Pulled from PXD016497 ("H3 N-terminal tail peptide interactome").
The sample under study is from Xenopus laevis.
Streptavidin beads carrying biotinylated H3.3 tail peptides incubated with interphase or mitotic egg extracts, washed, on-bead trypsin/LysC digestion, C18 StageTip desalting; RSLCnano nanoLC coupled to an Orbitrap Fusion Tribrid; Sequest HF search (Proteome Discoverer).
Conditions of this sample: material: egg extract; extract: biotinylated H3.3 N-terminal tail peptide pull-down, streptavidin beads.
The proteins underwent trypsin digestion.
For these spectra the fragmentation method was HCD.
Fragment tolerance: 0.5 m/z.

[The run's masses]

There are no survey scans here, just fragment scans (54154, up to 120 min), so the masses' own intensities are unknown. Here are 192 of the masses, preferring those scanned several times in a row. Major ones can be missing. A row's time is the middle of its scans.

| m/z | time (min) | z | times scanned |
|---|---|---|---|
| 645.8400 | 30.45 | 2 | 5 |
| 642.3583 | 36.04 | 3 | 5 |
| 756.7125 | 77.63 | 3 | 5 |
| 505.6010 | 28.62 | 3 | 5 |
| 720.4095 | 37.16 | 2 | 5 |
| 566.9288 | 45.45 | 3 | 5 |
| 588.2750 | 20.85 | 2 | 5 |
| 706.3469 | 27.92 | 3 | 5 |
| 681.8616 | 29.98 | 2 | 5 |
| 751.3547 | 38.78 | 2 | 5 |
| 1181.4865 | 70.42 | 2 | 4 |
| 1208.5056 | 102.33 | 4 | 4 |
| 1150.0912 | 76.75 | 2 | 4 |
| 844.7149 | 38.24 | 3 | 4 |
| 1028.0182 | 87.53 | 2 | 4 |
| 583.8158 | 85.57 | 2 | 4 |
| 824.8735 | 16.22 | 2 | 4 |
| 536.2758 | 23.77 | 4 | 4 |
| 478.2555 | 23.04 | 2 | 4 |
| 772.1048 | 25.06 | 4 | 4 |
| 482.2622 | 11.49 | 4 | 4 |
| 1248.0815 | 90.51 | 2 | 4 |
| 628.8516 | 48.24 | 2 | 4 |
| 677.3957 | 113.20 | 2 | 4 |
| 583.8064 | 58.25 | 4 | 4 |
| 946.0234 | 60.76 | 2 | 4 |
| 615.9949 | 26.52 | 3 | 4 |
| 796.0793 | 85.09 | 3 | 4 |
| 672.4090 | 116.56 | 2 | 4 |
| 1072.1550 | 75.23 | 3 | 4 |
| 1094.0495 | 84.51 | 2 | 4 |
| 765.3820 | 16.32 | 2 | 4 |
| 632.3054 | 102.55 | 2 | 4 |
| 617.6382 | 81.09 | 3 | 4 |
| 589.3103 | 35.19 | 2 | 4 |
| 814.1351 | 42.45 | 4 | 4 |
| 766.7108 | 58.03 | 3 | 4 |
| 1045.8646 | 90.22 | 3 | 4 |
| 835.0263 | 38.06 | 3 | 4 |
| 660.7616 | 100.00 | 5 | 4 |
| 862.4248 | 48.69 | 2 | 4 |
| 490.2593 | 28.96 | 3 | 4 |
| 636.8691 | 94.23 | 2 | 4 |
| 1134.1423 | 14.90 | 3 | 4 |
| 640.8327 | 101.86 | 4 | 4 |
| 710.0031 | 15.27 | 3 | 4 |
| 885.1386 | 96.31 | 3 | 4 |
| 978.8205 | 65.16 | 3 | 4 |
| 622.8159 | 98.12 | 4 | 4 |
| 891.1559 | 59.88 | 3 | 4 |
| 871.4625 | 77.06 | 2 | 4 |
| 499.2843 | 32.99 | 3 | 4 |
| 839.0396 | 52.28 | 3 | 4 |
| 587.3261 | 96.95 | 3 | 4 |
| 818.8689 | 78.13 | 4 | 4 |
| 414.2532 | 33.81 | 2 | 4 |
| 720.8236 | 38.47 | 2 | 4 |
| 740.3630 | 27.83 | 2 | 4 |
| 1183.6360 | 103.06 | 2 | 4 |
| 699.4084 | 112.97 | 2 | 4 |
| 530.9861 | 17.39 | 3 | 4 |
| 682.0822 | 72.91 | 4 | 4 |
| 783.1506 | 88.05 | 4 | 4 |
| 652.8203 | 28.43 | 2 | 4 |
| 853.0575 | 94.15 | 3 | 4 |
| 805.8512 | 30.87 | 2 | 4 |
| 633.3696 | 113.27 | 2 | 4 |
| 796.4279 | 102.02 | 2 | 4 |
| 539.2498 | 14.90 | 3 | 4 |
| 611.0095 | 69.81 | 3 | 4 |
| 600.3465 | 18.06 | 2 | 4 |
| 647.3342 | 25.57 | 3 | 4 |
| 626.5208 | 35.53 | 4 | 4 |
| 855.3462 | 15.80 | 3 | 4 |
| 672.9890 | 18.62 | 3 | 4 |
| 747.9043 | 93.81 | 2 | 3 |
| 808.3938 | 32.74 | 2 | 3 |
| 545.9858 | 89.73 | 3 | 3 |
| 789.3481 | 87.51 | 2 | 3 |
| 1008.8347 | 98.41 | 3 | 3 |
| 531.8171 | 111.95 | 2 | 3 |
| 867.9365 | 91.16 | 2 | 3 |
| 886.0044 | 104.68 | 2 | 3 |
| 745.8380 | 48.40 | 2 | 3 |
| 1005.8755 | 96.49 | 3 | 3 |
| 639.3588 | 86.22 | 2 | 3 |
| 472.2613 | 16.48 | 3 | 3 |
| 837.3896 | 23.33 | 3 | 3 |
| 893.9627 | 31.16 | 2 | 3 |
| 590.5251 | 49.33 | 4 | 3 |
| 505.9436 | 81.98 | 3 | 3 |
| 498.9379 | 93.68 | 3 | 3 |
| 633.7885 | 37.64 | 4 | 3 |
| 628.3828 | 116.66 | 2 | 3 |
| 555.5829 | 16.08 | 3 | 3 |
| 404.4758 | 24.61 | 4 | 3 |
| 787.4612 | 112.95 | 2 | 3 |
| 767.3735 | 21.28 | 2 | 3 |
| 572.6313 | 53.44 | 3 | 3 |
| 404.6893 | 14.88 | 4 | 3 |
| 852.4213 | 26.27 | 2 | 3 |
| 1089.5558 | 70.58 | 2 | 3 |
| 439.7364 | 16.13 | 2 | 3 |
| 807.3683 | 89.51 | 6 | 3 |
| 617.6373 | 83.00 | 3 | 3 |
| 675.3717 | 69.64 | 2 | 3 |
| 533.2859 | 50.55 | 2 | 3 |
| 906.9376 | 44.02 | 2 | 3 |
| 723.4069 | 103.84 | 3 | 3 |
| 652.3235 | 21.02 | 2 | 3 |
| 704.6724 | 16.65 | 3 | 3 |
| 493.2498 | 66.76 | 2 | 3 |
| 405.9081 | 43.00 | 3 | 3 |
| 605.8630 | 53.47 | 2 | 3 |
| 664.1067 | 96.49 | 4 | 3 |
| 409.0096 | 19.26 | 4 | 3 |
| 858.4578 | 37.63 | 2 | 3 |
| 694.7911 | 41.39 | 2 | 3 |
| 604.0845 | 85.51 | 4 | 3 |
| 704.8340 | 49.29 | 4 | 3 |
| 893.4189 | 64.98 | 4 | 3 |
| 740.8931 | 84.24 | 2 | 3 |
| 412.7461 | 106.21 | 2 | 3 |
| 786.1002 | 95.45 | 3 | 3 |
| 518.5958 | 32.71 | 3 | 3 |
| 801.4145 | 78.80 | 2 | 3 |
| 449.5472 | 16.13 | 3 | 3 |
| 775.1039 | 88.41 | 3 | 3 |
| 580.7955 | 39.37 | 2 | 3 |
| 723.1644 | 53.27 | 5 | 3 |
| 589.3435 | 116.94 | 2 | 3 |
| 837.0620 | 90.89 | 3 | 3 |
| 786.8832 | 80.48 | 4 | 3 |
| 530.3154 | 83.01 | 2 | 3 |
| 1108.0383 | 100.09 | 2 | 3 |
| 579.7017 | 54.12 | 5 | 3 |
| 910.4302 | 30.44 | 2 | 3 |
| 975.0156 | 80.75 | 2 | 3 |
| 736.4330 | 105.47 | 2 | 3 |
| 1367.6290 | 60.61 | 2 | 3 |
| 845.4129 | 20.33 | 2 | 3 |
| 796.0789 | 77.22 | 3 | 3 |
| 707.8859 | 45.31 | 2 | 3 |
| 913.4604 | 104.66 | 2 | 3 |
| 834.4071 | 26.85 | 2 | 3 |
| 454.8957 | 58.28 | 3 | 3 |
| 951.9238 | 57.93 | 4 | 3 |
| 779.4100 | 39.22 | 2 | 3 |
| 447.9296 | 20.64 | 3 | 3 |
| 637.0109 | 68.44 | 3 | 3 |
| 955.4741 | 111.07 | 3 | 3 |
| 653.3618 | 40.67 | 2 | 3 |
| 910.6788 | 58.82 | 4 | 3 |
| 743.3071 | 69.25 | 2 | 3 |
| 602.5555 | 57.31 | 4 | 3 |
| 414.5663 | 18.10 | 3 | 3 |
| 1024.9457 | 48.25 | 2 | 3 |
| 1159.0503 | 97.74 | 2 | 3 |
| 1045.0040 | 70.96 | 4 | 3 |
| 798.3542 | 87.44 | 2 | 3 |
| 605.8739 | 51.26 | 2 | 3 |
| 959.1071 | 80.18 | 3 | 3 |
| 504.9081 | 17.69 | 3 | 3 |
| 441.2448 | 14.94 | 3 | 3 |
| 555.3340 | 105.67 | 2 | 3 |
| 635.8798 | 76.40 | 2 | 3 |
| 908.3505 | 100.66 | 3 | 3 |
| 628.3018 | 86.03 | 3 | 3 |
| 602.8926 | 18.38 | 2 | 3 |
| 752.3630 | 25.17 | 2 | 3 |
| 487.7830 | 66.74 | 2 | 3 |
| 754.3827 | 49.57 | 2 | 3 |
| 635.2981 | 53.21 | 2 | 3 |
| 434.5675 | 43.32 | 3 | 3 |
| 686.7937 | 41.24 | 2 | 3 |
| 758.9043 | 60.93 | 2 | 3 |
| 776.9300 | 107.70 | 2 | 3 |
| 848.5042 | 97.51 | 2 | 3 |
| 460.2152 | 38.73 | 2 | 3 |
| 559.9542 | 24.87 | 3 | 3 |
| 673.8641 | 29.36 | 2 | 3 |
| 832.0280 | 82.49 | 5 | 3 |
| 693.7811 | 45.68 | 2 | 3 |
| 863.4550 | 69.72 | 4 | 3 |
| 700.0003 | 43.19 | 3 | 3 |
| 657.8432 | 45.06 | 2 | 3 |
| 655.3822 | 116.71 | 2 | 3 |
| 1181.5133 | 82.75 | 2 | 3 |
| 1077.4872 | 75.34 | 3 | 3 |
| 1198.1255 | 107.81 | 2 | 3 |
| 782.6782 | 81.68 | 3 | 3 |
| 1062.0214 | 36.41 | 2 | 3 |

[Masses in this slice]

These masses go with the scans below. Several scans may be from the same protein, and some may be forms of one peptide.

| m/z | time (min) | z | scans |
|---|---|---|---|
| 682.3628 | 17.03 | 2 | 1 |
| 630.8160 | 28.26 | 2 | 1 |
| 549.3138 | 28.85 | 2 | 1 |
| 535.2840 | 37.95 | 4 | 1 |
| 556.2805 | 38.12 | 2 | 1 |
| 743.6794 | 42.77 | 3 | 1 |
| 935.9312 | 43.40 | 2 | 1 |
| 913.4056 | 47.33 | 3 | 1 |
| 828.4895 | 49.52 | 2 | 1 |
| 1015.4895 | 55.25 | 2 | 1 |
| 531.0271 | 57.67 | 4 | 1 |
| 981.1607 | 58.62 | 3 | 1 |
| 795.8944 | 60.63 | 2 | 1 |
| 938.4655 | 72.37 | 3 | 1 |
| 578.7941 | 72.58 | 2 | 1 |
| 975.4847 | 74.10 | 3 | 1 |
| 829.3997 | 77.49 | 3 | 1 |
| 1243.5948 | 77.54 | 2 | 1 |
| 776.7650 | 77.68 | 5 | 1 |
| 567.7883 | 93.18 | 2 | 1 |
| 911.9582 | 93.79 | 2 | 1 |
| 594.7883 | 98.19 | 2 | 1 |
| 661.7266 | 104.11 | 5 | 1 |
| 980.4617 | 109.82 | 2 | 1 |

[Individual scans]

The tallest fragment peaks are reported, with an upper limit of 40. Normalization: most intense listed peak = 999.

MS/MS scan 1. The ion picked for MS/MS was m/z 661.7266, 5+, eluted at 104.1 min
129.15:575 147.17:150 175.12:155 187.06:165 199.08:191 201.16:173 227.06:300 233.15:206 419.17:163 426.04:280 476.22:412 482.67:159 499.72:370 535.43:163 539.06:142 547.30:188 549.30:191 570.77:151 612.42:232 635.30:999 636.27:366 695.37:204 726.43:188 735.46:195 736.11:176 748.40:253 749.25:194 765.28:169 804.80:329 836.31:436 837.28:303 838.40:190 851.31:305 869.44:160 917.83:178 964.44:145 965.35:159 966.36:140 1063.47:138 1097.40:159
Interpretation: SQDHFHVFVGDLSPEISTDDIKAAFAPFGR picked at isotope +1
Chance of being right: 0.99
From: a variant or close relative of Cytotoxic granule associated RNA binding protein TIA1 (tia1.L, Q68EU5)
Fragment annotation:
| m/z | ion |
|---|---|
| 175.12 | y1 |
| 199.08 | b2-17 |
| 426.04 | b7^2+ |
| 476.22 | y4 |
| 482.67 | y9^2+ |
| 499.72 | b8^2+ |
| 547.30 | y5 |
| 549.30 | b9^2+ |
| 612.42 | y17^3+ |
| 635.30 | b11^2+ |
| 735.46 | b13^2+ |
| 748.40 | y14^2+ or y7-17 |
| 765.28 | y7 |
| 804.80 | y15^2+ |
| 836.31 | y8 |
| 837.28 | y8 isotope |
| 851.31 | b7 |
| 869.44 | y16^2+ |
| 917.83 | y17^2+ |
| 964.44 | y9 |
| 1097.40 | b9 |

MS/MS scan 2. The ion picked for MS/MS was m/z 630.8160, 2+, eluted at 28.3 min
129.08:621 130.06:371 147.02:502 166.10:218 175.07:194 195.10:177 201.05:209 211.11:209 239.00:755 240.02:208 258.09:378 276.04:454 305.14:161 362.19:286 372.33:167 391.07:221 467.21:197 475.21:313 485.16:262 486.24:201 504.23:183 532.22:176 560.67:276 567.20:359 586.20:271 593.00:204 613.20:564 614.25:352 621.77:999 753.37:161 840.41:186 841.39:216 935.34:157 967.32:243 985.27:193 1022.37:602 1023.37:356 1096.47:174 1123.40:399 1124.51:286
Interpretation: HTSFIGNLDEK
Chance of being right: 0.99
From: Phosphopantothenate--cysteine ligase (XELAEV_18035701mg, A0A974CGH5)
Fragment annotation:
| m/z | ion |
|---|---|
| 129.08 | y1-18 |
| 147.02 | y1 |
| 211.11 | a2 |
| 239.00 | b2 |
| 258.09 | y2-18 |
| 276.04 | y2 |
| 391.07 | y3 |
| 504.23 | y4 |
| 586.20 | b5 |
| 621.77 | p-18^2+ |
| 935.34 | y8 |
| 967.32 | b9-18 |
| 985.27 | b9 |
| 1022.37 | y9 |
| 1023.37 | y9 isotope |
| 1096.47 | b10-18 |
| 1123.40 | y10 |
| 1124.51 | y10 isotope |

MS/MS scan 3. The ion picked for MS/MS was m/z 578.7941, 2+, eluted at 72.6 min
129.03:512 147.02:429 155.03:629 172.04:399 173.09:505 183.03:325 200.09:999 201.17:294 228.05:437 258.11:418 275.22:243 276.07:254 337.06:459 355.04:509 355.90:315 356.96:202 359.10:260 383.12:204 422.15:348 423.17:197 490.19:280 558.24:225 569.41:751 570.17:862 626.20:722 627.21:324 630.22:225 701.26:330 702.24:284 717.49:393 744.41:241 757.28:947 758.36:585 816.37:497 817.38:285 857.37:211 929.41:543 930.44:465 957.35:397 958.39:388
Interpretation: QASIMGFFQK
Chance of being right: 0.99
From: DNA polymerase delta subunit 3 (XELAEV_18014108mg, A0A974DRV8)
Fragment annotation:
| m/z | ion |
|---|---|
| 129.03 | y1-18 |
| 147.02 | y1 |
| 172.04 | a2 |
| 183.03 | b2-17 |
| 200.09 | b2 |
| 275.22 | y2 |
| 383.12 | b4-17 |
| 422.15 | y3 |
| 626.20 | y5 |
| 627.21 | y5 isotope |
| 757.28 | y6 |
| 758.36 | y6 isotope |
| 957.35 | y8 |

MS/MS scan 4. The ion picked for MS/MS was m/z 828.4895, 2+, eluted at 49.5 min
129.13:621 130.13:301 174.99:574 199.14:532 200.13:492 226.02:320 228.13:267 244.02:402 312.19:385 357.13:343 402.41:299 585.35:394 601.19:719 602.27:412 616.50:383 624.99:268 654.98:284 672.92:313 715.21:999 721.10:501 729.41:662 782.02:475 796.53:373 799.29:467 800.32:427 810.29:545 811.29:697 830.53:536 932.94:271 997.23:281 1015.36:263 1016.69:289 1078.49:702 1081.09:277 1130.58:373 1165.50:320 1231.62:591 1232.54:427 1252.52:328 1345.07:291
Interpretation: VVLITSGGTKVPLESR
Chance of being right: 0.90
From: Phosphopantothenate--cysteine ligase (XELAEV_18035701mg, A0A974CGH5)
Fragment annotation:
| m/z | ion |
|---|---|
| 174.99 | y1 |
| 199.14 | b2 |
| 312.19 | b3 |
| 585.35 | a6 |
| 601.19 | y5 |
| 616.50 | y12^2+ |
| 672.92 | y13^2+ |
| 729.41 | y14^2+ |
| 1130.58 | y11 |
| 1231.62 | y12 |
| 1232.54 | y12 isotope |

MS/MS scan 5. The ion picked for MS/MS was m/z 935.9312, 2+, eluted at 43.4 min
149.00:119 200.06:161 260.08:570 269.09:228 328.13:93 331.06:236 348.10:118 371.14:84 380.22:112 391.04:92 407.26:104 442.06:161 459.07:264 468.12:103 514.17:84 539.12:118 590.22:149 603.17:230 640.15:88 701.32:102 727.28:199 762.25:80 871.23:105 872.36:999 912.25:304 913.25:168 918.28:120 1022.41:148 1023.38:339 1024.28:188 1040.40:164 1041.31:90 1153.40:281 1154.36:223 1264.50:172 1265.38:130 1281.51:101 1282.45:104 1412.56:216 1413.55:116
Interpretation: MQAQMQIQGQSGDAQHL
Chance of being right: 0.99
From: Septin-2A (sept2-a, Q9DE33)
Fragment annotation:
| m/z | ion |
|---|---|
| 260.08 | b2 |
| 269.09 | y2 |
| 331.06 | b3 |
| 442.06 | b4-17 |
| 459.07 | b4 |
| 468.12 | y4 |
| 590.22 | b5 |
| 640.15 | y6 |
| 701.32 | b6-17 |
| 727.28 | y7 |
| 912.25 | y9 |
| 913.25 | y9 isotope |
| 1022.41 | y10-18 |
| 1023.38 | y10-17 |
| 1024.28 | y10-17 isotope |
| 1040.40 | y10 |
| 1041.31 | y10 isotope |
| 1153.40 | y11 |
| 1154.36 | y11 isotope |
| 1264.50 | y12-17 |
| 1265.38 | y12-17 isotope |
| 1281.51 | y12 |
| 1412.56 | y13 |
| 1413.55 | y13 isotope |

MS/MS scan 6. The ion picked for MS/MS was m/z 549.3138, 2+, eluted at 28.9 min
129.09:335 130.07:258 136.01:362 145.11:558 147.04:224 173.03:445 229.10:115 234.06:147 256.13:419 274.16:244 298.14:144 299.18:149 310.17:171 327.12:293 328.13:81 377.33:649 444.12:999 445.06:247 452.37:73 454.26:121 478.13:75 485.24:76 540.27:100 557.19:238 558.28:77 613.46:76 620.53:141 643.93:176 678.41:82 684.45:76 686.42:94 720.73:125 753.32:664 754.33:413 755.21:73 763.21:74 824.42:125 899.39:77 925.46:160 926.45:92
Interpretation: TATAPVIPAEK
Chance of being right: 0.99
From: Uncharacterized protein (XELAEV_18028159mg, A0A974CWL8)
Fragment annotation:
| m/z | ion |
|---|---|
| 129.09 | y1-18 |
| 145.11 | a2 |
| 147.04 | y1 |
| 173.03 | b2 |
| 256.13 | b3-18 |
| 274.16 | b3 |
| 327.12 | b4-18 |
| 377.33 | y7^2+ |
| 444.12 | y4 |
| 445.06 | y4 isotope |
| 454.26 | y9-18^2+ |
| 557.19 | y5 |
| 558.28 | y5 isotope |
| 753.32 | y7 |
| 754.33 | y7 isotope |
| 824.42 | y8 |
| 925.46 | y9 |
| 926.45 | y9 isotope |

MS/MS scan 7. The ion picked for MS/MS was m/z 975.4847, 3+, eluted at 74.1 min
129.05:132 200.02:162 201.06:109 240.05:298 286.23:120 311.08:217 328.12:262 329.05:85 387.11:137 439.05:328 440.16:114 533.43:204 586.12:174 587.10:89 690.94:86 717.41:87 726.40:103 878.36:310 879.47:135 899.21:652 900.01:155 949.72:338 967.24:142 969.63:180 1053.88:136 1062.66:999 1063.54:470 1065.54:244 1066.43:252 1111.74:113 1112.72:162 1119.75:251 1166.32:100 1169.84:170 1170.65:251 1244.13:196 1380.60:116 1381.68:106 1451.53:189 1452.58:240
Interpretation: (pyro)-QQAQFTNPETPGYVGFANLPNQVHRK
Chance of being right: 0.90
From: Septin-2A (sept2-a, Q9DE33) (or a close relative)
Fragment annotation:
| m/z | ion |
|---|---|
| 129.05 | y1-18 |
| 240.05 | b2 |
| 311.08 | b3 |
| 439.05 | b4 |
| 440.16 | y3 |
| 586.12 | b5 |
| 587.10 | b5 isotope |
| 690.94 | y12^2+ |
| 878.36 | y7 |
| 879.47 | y7 isotope |
| 899.21 | y16^2+ |
| 949.72 | y17^2+ |
| 967.24 | b18^2+ |
| 969.63 | p-18^3+ |
| 1053.88 | y19-17^2+ or y19-18^2+ |
| 1062.66 | y19^2+ |
| 1119.75 | y20^2+ |
| 1169.84 | y21^2+ |
| 1380.60 | y12 |
| 1381.68 | y12 isotope |

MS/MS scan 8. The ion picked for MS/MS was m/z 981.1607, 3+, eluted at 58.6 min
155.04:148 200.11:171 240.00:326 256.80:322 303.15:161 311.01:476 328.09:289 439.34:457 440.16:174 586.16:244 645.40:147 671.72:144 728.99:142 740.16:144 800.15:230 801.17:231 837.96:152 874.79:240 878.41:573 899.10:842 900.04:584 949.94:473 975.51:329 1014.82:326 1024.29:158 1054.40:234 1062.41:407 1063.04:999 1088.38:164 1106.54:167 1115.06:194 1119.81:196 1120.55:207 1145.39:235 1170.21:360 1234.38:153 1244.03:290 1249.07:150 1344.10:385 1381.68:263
Relative to scan 7, the neutral mass is about 17.03 Da heavier. Shared peaks include scan 7's y7, y16^2+, y17^2+, y19^2+, y20^2+ and y21^2+. Shifted by that mass: that scan's b2 to 256.80, b3 to 328.09.
Interpretation: QQAQFTNPETPGYVGFANLPNQVHRK
Chance of being right: 0.90
From: Septin-2A (sept2-a, Q9DE33) (or a close relative)
Fragment annotation:
| m/z | ion |
|---|---|
| 240.00 | b2-17 |
| 256.80 | b2 |
| 303.15 | y2 |
| 311.01 | b3-17 |
| 328.09 | b3 |
| 586.16 | b5-17 |
| 740.16 | y13^2+ |
| 800.15 | b7-18 |
| 801.17 | b7-17 or b15-18^2+ |
| 878.41 | y7 |
| 899.10 | y16^2+ |
| 949.94 | y17^2+ |
| 1063.04 | y19^2+ |
| 1088.38 | y9-17 |
| 1119.81 | y20^2+ |
| 1145.39 | b10 |
| 1170.21 | y21^2+ |
| 1244.03 | y22^2+ |

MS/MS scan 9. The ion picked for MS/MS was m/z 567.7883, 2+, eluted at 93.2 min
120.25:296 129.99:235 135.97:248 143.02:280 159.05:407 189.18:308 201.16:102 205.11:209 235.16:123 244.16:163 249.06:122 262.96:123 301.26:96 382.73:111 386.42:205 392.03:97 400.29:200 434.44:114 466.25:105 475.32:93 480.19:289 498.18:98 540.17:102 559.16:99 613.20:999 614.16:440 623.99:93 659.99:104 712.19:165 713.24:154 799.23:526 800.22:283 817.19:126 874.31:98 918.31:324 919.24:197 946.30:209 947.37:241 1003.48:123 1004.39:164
Interpretation: RGGLNDWFGL
Chance of being right: 0.75
Runners-up: none of these (0.25)
From: Large ribosomal subunit protein uL23m (mrpl23.S, Q3B8D6), if the peptide is right
Fragment annotation:
| m/z | ion |
|---|---|
| 159.05 | W immonium |
| 189.18 | y2 |
| 400.29 | b7^2+ |
| 480.19 | b5-18 |
| 498.18 | b5 |
| 613.20 | b6 |
| 614.16 | b6 isotope |
| 799.23 | b7 |
| 800.22 | b7 isotope |
| 946.30 | b8 |
| 1003.48 | b9 |

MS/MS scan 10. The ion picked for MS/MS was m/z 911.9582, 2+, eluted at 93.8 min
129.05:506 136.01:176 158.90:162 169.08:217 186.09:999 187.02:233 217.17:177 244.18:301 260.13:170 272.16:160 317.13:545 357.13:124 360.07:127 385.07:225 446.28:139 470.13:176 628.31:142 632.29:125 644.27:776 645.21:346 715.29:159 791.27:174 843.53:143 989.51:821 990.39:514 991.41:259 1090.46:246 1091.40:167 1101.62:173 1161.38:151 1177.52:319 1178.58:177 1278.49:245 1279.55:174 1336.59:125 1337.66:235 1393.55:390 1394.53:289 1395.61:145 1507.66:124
Interpretation: GQMLDTSTPTFPTWIK
Chance of being right: 0.99
From: MGC79143 protein (sugt1.L, Q6IP01)
Fragment annotation:
| m/z | ion |
|---|---|
| 129.05 | y1-18 |
| 158.90 | W immonium |
| 169.08 | b2-17 |
| 186.09 | b2 |
| 260.13 | y2 |
| 317.13 | b3 |
| 446.28 | y3 |
| 628.31 | b6-18 |
| 644.27 | y5 |
| 645.21 | y5 isotope |
| 715.29 | b7-18 |
| 791.27 | y6 |
| 989.51 | y8 |
| 990.39 | y8 isotope |
| 1090.46 | y9 |
| 1091.40 | y9 isotope |
| 1161.38 | b11-18 |
| 1177.52 | y10 |
| 1178.58 | y10 isotope |
| 1278.49 | y11 |
| 1279.55 | y11 isotope |
| 1393.55 | y12 |
| 1394.53 | y12 isotope |

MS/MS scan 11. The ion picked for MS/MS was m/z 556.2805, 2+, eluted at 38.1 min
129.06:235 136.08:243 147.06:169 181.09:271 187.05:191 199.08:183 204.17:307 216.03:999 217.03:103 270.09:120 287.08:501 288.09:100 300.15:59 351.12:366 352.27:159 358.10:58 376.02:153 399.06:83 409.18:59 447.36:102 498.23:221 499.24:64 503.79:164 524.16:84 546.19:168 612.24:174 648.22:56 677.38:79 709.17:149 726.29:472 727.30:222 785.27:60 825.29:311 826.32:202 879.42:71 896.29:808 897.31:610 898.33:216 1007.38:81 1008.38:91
Interpretation: SQAVNNFFGK
Chance of being right: 0.99
From: DNA polymerase delta subunit 3 (XELAEV_18014108mg, A0A974DRV8)
Fragment annotation:
| m/z | ion |
|---|---|
| 129.06 | y1-18 |
| 147.06 | y1 |
| 187.05 | y2-17 |
| 199.08 | b2-17 |
| 204.17 | y2 |
| 216.03 | b2 |
| 270.09 | b3-17 |
| 287.08 | b3 |
| 351.12 | y3 |
| 358.10 | a4 |
| 498.23 | y4 |
| 499.24 | y4 isotope |
| 612.24 | y5 |
| 726.29 | y6 |
| 727.30 | y6 isotope |
| 825.29 | y7 |
| 826.32 | y7 isotope |
| 879.42 | y8-17 |
| 896.29 | y8 |
| 1007.38 | y9-17 |

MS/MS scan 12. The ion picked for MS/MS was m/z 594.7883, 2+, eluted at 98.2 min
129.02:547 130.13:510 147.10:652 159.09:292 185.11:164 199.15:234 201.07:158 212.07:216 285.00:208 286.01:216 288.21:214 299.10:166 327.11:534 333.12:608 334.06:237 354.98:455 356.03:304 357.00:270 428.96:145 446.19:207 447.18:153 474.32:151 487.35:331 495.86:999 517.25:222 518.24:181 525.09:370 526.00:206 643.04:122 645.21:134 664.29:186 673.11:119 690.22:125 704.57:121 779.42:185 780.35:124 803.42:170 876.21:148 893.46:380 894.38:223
Interpretation: (pyro)-QSPNDFALWK
Chance of being right: 0.99
From: Cysteine--tRNA ligase, cytoplasmic (cars1, Q7ZWR2)
Fragment annotation:
| m/z | ion |
|---|---|
| 129.02 | y1-18 |
| 147.10 | y1 |
| 159.09 | W immonium |
| 199.15 | b2 |
| 333.12 | y2 |
| 446.19 | y3 |
| 495.86 | y8^2+ |
| 517.25 | y4 |
| 525.09 | b5 |
| 664.29 | y5 |
| 779.42 | y6 |
| 893.46 | y7 |
| 894.38 | y7 isotope |

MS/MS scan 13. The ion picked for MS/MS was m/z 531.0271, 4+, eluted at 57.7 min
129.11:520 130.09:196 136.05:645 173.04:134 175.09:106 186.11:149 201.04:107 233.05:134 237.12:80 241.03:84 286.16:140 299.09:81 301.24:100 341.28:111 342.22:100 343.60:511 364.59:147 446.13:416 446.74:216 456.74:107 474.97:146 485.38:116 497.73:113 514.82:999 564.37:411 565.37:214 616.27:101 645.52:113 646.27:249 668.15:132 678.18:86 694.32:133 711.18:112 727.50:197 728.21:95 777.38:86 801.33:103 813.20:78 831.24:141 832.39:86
Interpretation: (pyro)-QLGKEEYYVHYIGLNRR
Chance of being right: 0.90
From: Uncharacterized protein (XELAEV_18028159mg, A0A974CWL8)
Fragment annotation:
| m/z | ion |
|---|---|
| 136.05 | Y immonium |
| 175.09 | y1 |
| 343.60 | y8^3+ |
| 446.13 | y7^2+ |
| 485.38 | y11^3+ |
| 497.73 | b8^2+ |
| 514.82 | y8^2+ |
| 564.37 | y9^2+ |
| 616.27 | b10^2+ |
| 646.27 | y10^2+ |
| 668.15 | b6 |
| 727.50 | y11^2+ |
| 813.20 | b7-18 |
| 831.24 | b7 |
| 832.39 | b7 isotope |

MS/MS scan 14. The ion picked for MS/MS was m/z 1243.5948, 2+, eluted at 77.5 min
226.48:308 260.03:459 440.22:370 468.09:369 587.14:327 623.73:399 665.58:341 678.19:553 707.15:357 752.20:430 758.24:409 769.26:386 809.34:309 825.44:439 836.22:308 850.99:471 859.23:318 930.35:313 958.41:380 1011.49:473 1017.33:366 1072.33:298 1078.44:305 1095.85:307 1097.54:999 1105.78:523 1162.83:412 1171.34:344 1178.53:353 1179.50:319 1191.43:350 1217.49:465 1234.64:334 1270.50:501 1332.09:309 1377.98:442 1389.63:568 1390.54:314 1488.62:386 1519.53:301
Interpretation: SQDHFHVFVGDLSPEISTDDIK
Chance of being right: 0.90
From: a variant or close relative of Cytotoxic granule associated RNA binding protein TIA1 (tia1.L, Q68EU5)
Fragment annotation:
| m/z | ion |
|---|---|
| 260.03 | y2 |
| 468.09 | b4 |
| 587.14 | a5 |
| 678.19 | y6 |
| 752.20 | b6 |
| 1017.33 | y9 |
| 1078.44 | y19^2+ |
| 1097.54 | b9 |
| 1217.49 | y11 |
| 1234.64 | p-18^2+ |
| 1389.63 | y13 |
| 1390.54 | y13 isotope |
| 1488.62 | y14 |

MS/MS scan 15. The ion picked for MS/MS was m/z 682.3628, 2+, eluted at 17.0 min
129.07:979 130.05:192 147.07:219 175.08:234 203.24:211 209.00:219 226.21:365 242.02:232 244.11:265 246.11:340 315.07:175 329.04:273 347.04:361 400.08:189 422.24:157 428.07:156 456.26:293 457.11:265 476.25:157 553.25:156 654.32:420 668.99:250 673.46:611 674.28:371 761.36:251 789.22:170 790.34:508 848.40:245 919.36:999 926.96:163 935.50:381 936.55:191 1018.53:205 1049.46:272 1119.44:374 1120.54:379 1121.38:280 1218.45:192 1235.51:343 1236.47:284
Interpretation: KDANSSSVVSTLR
Chance of being right: 0.99
From: Cytotoxic granule associated RNA binding protein TIA1 (tia1.L, Q68EU5)
Fragment annotation:
| m/z | ion |
|---|---|
| 175.08 | y1 |
| 244.11 | b2 |
| 315.07 | b3 |
| 476.25 | y4 |
| 673.46 | p-18^2+ |
| 761.36 | y7 |
| 789.22 | b8 |
| 848.40 | y8 |
| 935.50 | y9 |
| 936.55 | y9 isotope |
| 1049.46 | y10 |
| 1120.54 | y11 |
| 1121.38 | y11 isotope |
| 1218.45 | y12-17 |
| 1235.51 | y12 |
| 1236.47 | y12 isotope |

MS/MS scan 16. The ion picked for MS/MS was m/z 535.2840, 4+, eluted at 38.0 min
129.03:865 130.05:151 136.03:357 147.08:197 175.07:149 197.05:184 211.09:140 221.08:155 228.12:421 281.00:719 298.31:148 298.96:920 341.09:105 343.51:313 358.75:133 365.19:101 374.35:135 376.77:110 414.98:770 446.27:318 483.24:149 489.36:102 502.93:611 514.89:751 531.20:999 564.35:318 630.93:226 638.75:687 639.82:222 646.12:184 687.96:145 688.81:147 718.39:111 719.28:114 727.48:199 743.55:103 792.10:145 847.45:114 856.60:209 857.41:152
Relative to scan 13, this peptide measures about 17.03 Da heavier. Shared peaks include scan 13's y1, y7^2+, y8^2+, y9^2+, y10^2+ and y11^2+.
Interpretation: QLGKEEYYVHYIGLNRR
Chance of being right: 0.99
From: Uncharacterized protein (XELAEV_18028159mg, A0A974CWL8)
Fragment annotation:
| m/z | ion |
|---|---|
| 136.03 | Y immonium |
| 175.07 | y1 |
| 298.96 | b3 |
| 343.51 | b6^2+ or y8^3+ |
| 376.77 | y9^3+ |
| 446.27 | y7^2+ |
| 514.89 | y8^2+ |
| 564.35 | y9^2+ |
| 646.12 | y10^2+ |
| 727.48 | y11^2+ |
| 792.10 | y12^2+ |
| 847.45 | b14^2+ or y13-18^2+ |
| 856.60 | y13^2+ |

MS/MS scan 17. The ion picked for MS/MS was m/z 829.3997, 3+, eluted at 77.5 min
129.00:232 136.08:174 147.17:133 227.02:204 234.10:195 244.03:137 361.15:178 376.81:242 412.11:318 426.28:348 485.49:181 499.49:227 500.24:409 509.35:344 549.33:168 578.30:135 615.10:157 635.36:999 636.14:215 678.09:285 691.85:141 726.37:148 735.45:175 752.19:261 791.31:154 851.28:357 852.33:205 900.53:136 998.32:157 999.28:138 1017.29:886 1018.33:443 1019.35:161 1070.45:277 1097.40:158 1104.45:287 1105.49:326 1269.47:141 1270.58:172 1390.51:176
Same neutral mass as scan 14, in a different charge state and at about the same time. Shared peaks include that scan's b6, b9, y6 and y9.
Interpretation: SQDHFHVFVGDLSPEISTDDIK
Chance of being right: 0.99
From: a variant or close relative of Cytotoxic granule associated RNA binding protein TIA1 (tia1.L, Q68EU5)
Fragment annotation:
| m/z | ion |
|---|---|
| 129.00 | y1-18 |
| 147.17 | y1 |
| 376.81 | b6^2+ |
| 426.28 | b7^2+ |
| 499.49 | b8^2+ |
| 509.35 | y9^2+ |
| 549.33 | b9^2+ |
| 615.10 | b5 |
| 635.36 | b11^2+ |
| 678.09 | y6 |
| 691.85 | b12^2+ |
| 726.37 | b13-18^2+ |
| 735.45 | b13^2+ |
| 752.19 | b6 |
| 791.31 | y7 |
| 851.28 | b7 |
| 852.33 | b7 isotope |
| 998.32 | b8 |
| 1017.29 | y9 |
| 1018.33 | y9 isotope |
| 1097.40 | b9 |
| 1104.45 | y10 |
| 1105.49 | b20-17^2+ or b20-18^2+ |
| 1269.47 | b11 |

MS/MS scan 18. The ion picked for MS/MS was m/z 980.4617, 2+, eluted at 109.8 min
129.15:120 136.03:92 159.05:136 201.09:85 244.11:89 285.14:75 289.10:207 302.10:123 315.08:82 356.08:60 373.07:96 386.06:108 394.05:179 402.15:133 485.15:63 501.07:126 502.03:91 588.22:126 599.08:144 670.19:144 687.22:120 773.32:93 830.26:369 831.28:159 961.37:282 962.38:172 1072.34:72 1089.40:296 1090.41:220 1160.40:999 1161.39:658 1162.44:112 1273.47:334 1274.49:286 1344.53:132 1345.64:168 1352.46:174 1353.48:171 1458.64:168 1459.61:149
Interpretation: WDAENAIAQMGGQWLGGR
Chance of being right: 0.99
From: Cytotoxic granule associated RNA binding protein TIA1 (tia1.L, Q68EU5)
Fragment annotation:
| m/z | ion |
|---|---|
| 289.10 | y3 |
| 302.10 | b2 |
| 356.08 | b3-17 |
| 373.07 | b3 |
| 402.15 | y4 |
| 485.15 | b4-17 |
| 588.22 | y5 |
| 599.08 | b5-17 |
| 670.19 | b6-17 |
| 687.22 | b6 |
| 773.32 | y7 |
| 830.26 | y8 |
| 831.28 | y8 isotope |
| 961.37 | y9 |
| 962.38 | y9 isotope |
| 1072.34 | y10-17 |
| 1089.40 | y10 |
| 1090.41 | y10 isotope |
| 1160.40 | y11 |
| 1161.39 | y11 isotope |
| 1273.47 | y12 |
| 1274.49 | y12 isotope |
| 1344.53 | y13 |
| 1458.64 | y14 |
| 1459.61 | y14 isotope |

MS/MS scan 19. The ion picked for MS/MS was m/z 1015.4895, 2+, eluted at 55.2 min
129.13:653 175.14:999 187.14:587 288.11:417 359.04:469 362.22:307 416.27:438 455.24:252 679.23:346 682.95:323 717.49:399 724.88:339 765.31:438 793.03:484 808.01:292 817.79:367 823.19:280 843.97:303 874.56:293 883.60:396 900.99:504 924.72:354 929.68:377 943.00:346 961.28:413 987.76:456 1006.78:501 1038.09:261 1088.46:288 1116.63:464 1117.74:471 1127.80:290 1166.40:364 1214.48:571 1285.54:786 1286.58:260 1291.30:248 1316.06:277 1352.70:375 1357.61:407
Interpretation: TIEDSQAAYQDAFDISKK
Chance of being right: 0.90
From: 14-3-3 domain-containing protein (ywhaq.L, A0A974CWM6)
Fragment annotation:
| m/z | ion |
|---|---|
| 129.13 | y1-18 |
| 187.14 | a2 |
| 362.22 | y3 |
| 679.23 | y12^2+ |
| 843.97 | y15^2+ |
| 1006.78 | p-18^2+ |
| 1214.48 | y10 |
| 1285.54 | y11 |
| 1286.58 | y11 isotope |

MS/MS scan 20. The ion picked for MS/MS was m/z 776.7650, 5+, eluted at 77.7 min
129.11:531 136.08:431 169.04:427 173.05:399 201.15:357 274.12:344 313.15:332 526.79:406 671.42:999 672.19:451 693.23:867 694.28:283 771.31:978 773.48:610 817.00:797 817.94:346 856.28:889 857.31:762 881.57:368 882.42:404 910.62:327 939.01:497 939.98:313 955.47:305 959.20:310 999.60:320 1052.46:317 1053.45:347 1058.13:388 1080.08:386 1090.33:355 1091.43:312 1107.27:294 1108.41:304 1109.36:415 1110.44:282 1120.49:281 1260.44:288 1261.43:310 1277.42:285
Interpretation: ISPSQMFTLETDKYSQFDESGFPTHDTEGKELSK
Chance of being right: 0.90
From: Cysteine--tRNA ligase, cytoplasmic (cars1, Q7ZWR2)
Fragment annotation:
| m/z | ion |
|---|---|
| 129.11 | y1-18 |
| 136.08 | Y immonium |
| 173.05 | a2 |
| 201.15 | b2 |
| 671.42 | y12^2+ |
| 817.00 | y15^2+ |
| 881.57 | y16^2+ |
| 882.42 | y23^3+ |
| 939.01 | y17^2+ |
| 959.20 | y25^3+ or b25^3+ |
| 1120.49 | y20^2+ |

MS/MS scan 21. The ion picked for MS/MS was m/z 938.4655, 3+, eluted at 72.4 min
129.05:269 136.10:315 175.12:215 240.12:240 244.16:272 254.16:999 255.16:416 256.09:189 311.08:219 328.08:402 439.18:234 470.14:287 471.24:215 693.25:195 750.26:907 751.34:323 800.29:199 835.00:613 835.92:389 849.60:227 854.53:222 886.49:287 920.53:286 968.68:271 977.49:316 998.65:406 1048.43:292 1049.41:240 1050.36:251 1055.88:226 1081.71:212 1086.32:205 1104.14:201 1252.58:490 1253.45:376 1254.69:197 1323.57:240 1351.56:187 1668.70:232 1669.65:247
Against scan 8, this peptide measures about 128.09 Da lighter. Shared peaks include scan 8's b3. Moved by the same mass, divided by the ion's charge: scan 8's y2 to 175.12 (y1 here), y7 to 750.26 (y6 here), y16^2+ to 835.00 (y15^2+ here), y19^2+ to 998.65 (y18^2+ here), y20^2+ to 1055.88 (y19^2+ here).
Interpretation: QQAQFTNPETPGYVGFANLPNQVHR
Chance of being right: 0.90
From: Septin-2A (sept2-a, Q9DE33) (or a close relative)
Fragment annotation:
| m/z | ion |
|---|---|
| 129.05 | b2^2+ |
| 136.10 | Y immonium |
| 175.12 | y1 |
| 240.12 | b2-17 |
| 311.08 | b3-17 |
| 328.08 | b3 |
| 439.18 | b4-17 |
| 750.26 | y6 |
| 751.34 | y6 isotope |
| 800.29 | b7-18 |
| 835.00 | y15^2+ |
| 977.49 | y8 |
| 998.65 | y18^2+ |
| 1048.43 | y9 |
| 1049.41 | y9 isotope |
| 1055.88 | y19^2+ |
| 1252.58 | y11 |
| 1253.45 | y11 isotope |
| 1351.56 | y12 |
| 1668.70 | y15 |
| 1669.65 | y15 isotope |

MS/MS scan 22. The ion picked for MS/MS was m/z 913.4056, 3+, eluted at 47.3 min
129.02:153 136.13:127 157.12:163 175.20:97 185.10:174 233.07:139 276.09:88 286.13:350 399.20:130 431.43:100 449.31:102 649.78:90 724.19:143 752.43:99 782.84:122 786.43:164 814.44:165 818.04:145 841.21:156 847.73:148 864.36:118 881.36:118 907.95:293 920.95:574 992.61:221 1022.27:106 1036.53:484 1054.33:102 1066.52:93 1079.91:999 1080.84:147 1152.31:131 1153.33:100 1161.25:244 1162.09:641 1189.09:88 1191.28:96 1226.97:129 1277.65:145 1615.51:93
Interpretation: LATMYSSGSPEGGSDSSESRSEFLEK
Chance of being right: 0.90
From: E3 ubiquitin-protein ligase (hectd1.S, A0A8J0TNT1)
Fragment annotation:
| m/z | ion |
|---|---|
| 129.02 | y1-18 |
| 136.13 | Y immonium |
| 157.12 | a2 |
| 185.10 | b2 |
| 276.09 | y2 |
| 286.13 | b3 |
| 399.20 | b4-18 |
| 649.78 | y11^2+ |
| 752.43 | y6 |
| 920.95 | y17^2+ |
| 1036.53 | y20^2+ |
| 1079.91 | y21^2+ |
| 1226.97 | y23^2+ |
| 1277.65 | y24^2+ |

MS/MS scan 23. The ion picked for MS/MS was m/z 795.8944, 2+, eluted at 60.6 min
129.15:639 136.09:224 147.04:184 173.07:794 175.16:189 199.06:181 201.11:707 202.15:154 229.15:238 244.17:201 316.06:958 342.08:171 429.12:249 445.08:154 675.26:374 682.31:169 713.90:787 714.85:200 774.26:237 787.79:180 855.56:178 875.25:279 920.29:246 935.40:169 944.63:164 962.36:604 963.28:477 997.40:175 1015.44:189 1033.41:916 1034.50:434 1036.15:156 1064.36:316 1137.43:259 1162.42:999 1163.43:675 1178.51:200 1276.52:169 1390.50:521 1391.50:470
Interpretation: TVDIEASTVEIEER
Chance of being right: 0.99
From: Septin-2A (sept2-a, Q9DE33)
Fragment annotation:
| m/z | ion |
|---|---|
| 173.07 | a2 |
| 175.16 | y1 |
| 201.11 | b2 |
| 316.06 | b3 |
| 429.12 | b4 |
| 675.26 | y5 |
| 774.26 | y6 |
| 787.79 | p-17^2+ |
| 875.25 | y7 |
| 962.36 | y8 |
| 1015.44 | y9-18 |
| 1033.41 | y9 |
| 1034.50 | y9 isotope |
| 1162.42 | y10 |
| 1163.43 | y10 isotope |
| 1390.50 | y12 |
| 1391.50 | y12 isotope |

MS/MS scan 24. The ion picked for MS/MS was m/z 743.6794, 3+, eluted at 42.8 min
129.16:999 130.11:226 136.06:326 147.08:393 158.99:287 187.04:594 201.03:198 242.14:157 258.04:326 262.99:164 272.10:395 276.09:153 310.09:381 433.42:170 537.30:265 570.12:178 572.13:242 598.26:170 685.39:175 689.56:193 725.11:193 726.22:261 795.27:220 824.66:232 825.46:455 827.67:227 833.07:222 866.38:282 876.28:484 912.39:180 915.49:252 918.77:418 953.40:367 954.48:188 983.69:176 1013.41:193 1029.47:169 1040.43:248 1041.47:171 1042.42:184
Interpretation: GEAEFHLQNYSSAEESFRK
Chance of being right: 0.99
From: MGC79143 protein (sugt1.L, Q6IP01)
Fragment annotation:
| m/z | ion |
|---|---|
| 136.06 | Y immonium |
| 147.08 | y1 |
| 158.99 | a2 |
| 187.04 | b2 |
| 258.04 | b3 |
| 537.30 | y4 |
| 795.27 | y6 |
| 866.38 | y7 |
| 912.39 | b8 |
| 953.40 | y8 |
| 954.48 | y8 isotope |
| 1013.41 | y17-17^2+ or y17-18^2+ |
| 1040.43 | y9 |
| 1041.47 | y9 isotope |
| 1042.42 | b18^2+ |

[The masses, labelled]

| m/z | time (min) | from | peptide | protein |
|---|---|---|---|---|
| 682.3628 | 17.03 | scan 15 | KDANSSSVVSTLR | tia1.L |
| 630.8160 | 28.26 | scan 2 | HTSFIGNLDEK | Phosphopantothenate--cysteine ligase (A0A974CGH5) |
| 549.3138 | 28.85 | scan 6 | TATAPVIPAEK | Uncharacterized protein (A0A974CWL8) |
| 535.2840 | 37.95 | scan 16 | QLGKEEYYVHYIGLNRR | Uncharacterized protein (A0A974CWL8) |
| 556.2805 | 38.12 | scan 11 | SQAVNNFFGK | DNA polymerase delta subunit 3 (A0A974DRV8) |
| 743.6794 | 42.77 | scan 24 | GEAEFHLQNYSSAEESFRK | sugt1.L |
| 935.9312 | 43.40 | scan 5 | MQAQMQIQGQSGDAQHL | sept2-a |
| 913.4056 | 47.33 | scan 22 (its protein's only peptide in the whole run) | LATMYSSGSPEGGSDSSESRSEFLEK | hectd1.S (rests on one peptide) |
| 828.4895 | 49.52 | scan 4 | VVLITSGGTKVPLESR | Phosphopantothenate--cysteine ligase (A0A974CGH5) |
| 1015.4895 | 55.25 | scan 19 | TIEDSQAAYQDAFDISKK | ywhaq.L |
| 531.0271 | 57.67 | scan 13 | (pyro)-QLGKEEYYVHYIGLNRR | Uncharacterized protein (A0A974CWL8) |
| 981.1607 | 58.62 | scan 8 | QQAQFTNPETPGYVGFANLPNQVHRK | sept2-a (or a close relative) |
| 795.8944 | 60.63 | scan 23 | TVDIEASTVEIEER | sept2-a |
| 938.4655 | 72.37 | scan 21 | QQAQFTNPETPGYVGFANLPNQVHR | sept2-a (or a close relative) |
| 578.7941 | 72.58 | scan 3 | QASIMGFFQK | DNA polymerase delta subunit 3 (A0A974DRV8) |
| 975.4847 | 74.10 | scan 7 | (pyro)-QQAQFTNPETPGYVGFANLPNQVHRK | sept2-a (or a close relative) |
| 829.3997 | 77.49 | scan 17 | SQDHFHVFVGDLSPEISTDDIK | a variant or close relative of tia1.L |
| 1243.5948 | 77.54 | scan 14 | SQDHFHVFVGDLSPEISTDDIK | a variant or close relative of tia1.L |
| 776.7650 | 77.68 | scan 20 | ISPSQMFTLETDKYSQFDESGFPTHDTEGKELSK | cars1 |
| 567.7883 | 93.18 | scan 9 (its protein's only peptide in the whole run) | RGGLNDWFGL (uncertain) | mrpl23.S, if the peptide is right (rests on one peptide) |
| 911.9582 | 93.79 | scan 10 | GQMLDTSTPTFPTWIK | sugt1.L |
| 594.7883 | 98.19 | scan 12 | (pyro)-QSPNDFALWK | cars1 |
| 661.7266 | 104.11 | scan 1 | SQDHFHVFVGDLSPEISTDDIKAAFAPFGR picked at isotope +1 | a variant or close relative of tia1.L |
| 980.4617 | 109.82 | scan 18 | WDAENAIAQMGGQWLGGR | tia1.L |

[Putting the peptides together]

- Scans 1, 14, 15, 17 and 18: 4 peptides of Cytotoxic granule associated RNA binding protein TIA1 (tia1.L, Q68EU5) or of its close relatives.
- Scans 2 and 4: 2 peptides of Phosphopantothenate--cysteine ligase (XELAEV_18035701mg, A0A974CGH5). These scans cover residues 98-113 and 364-374 of its 380 residues.
- Scans 3 and 11: 2 peptides of DNA polymerase delta subunit 3 (XELAEV_18014108mg, A0A974DRV8). These scans cover residues 552-561 and 769-778 of its 779 residues.
- Scans 5, 7, 8, 21 and 23: 4 peptides of Septin-2A (sept2-a, Q9DE33). These scans cover residues 4-29, 77-90 and 340-356 of its 356 residues. 2 of the peptides could also come from a close relative.
- Scans 6, 13 and 16: 2 peptides of Uncharacterized protein (XELAEV_18028159mg, A0A974CWL8). These scans cover residues 77-93 and 238-248 of its 641 residues.
- Scans 10 and 24: 2 peptides of MGC79143 protein (sugt1.L, Q6IP01). These scans cover residues 81-115 of its 331 residues.
- Scans 12 and 20: 2 peptides of Cysteine--tRNA ligase, cytoplasmic (cars1, Q7ZWR2). These scans cover residues 314-323 and 684-717 of its 747 residues.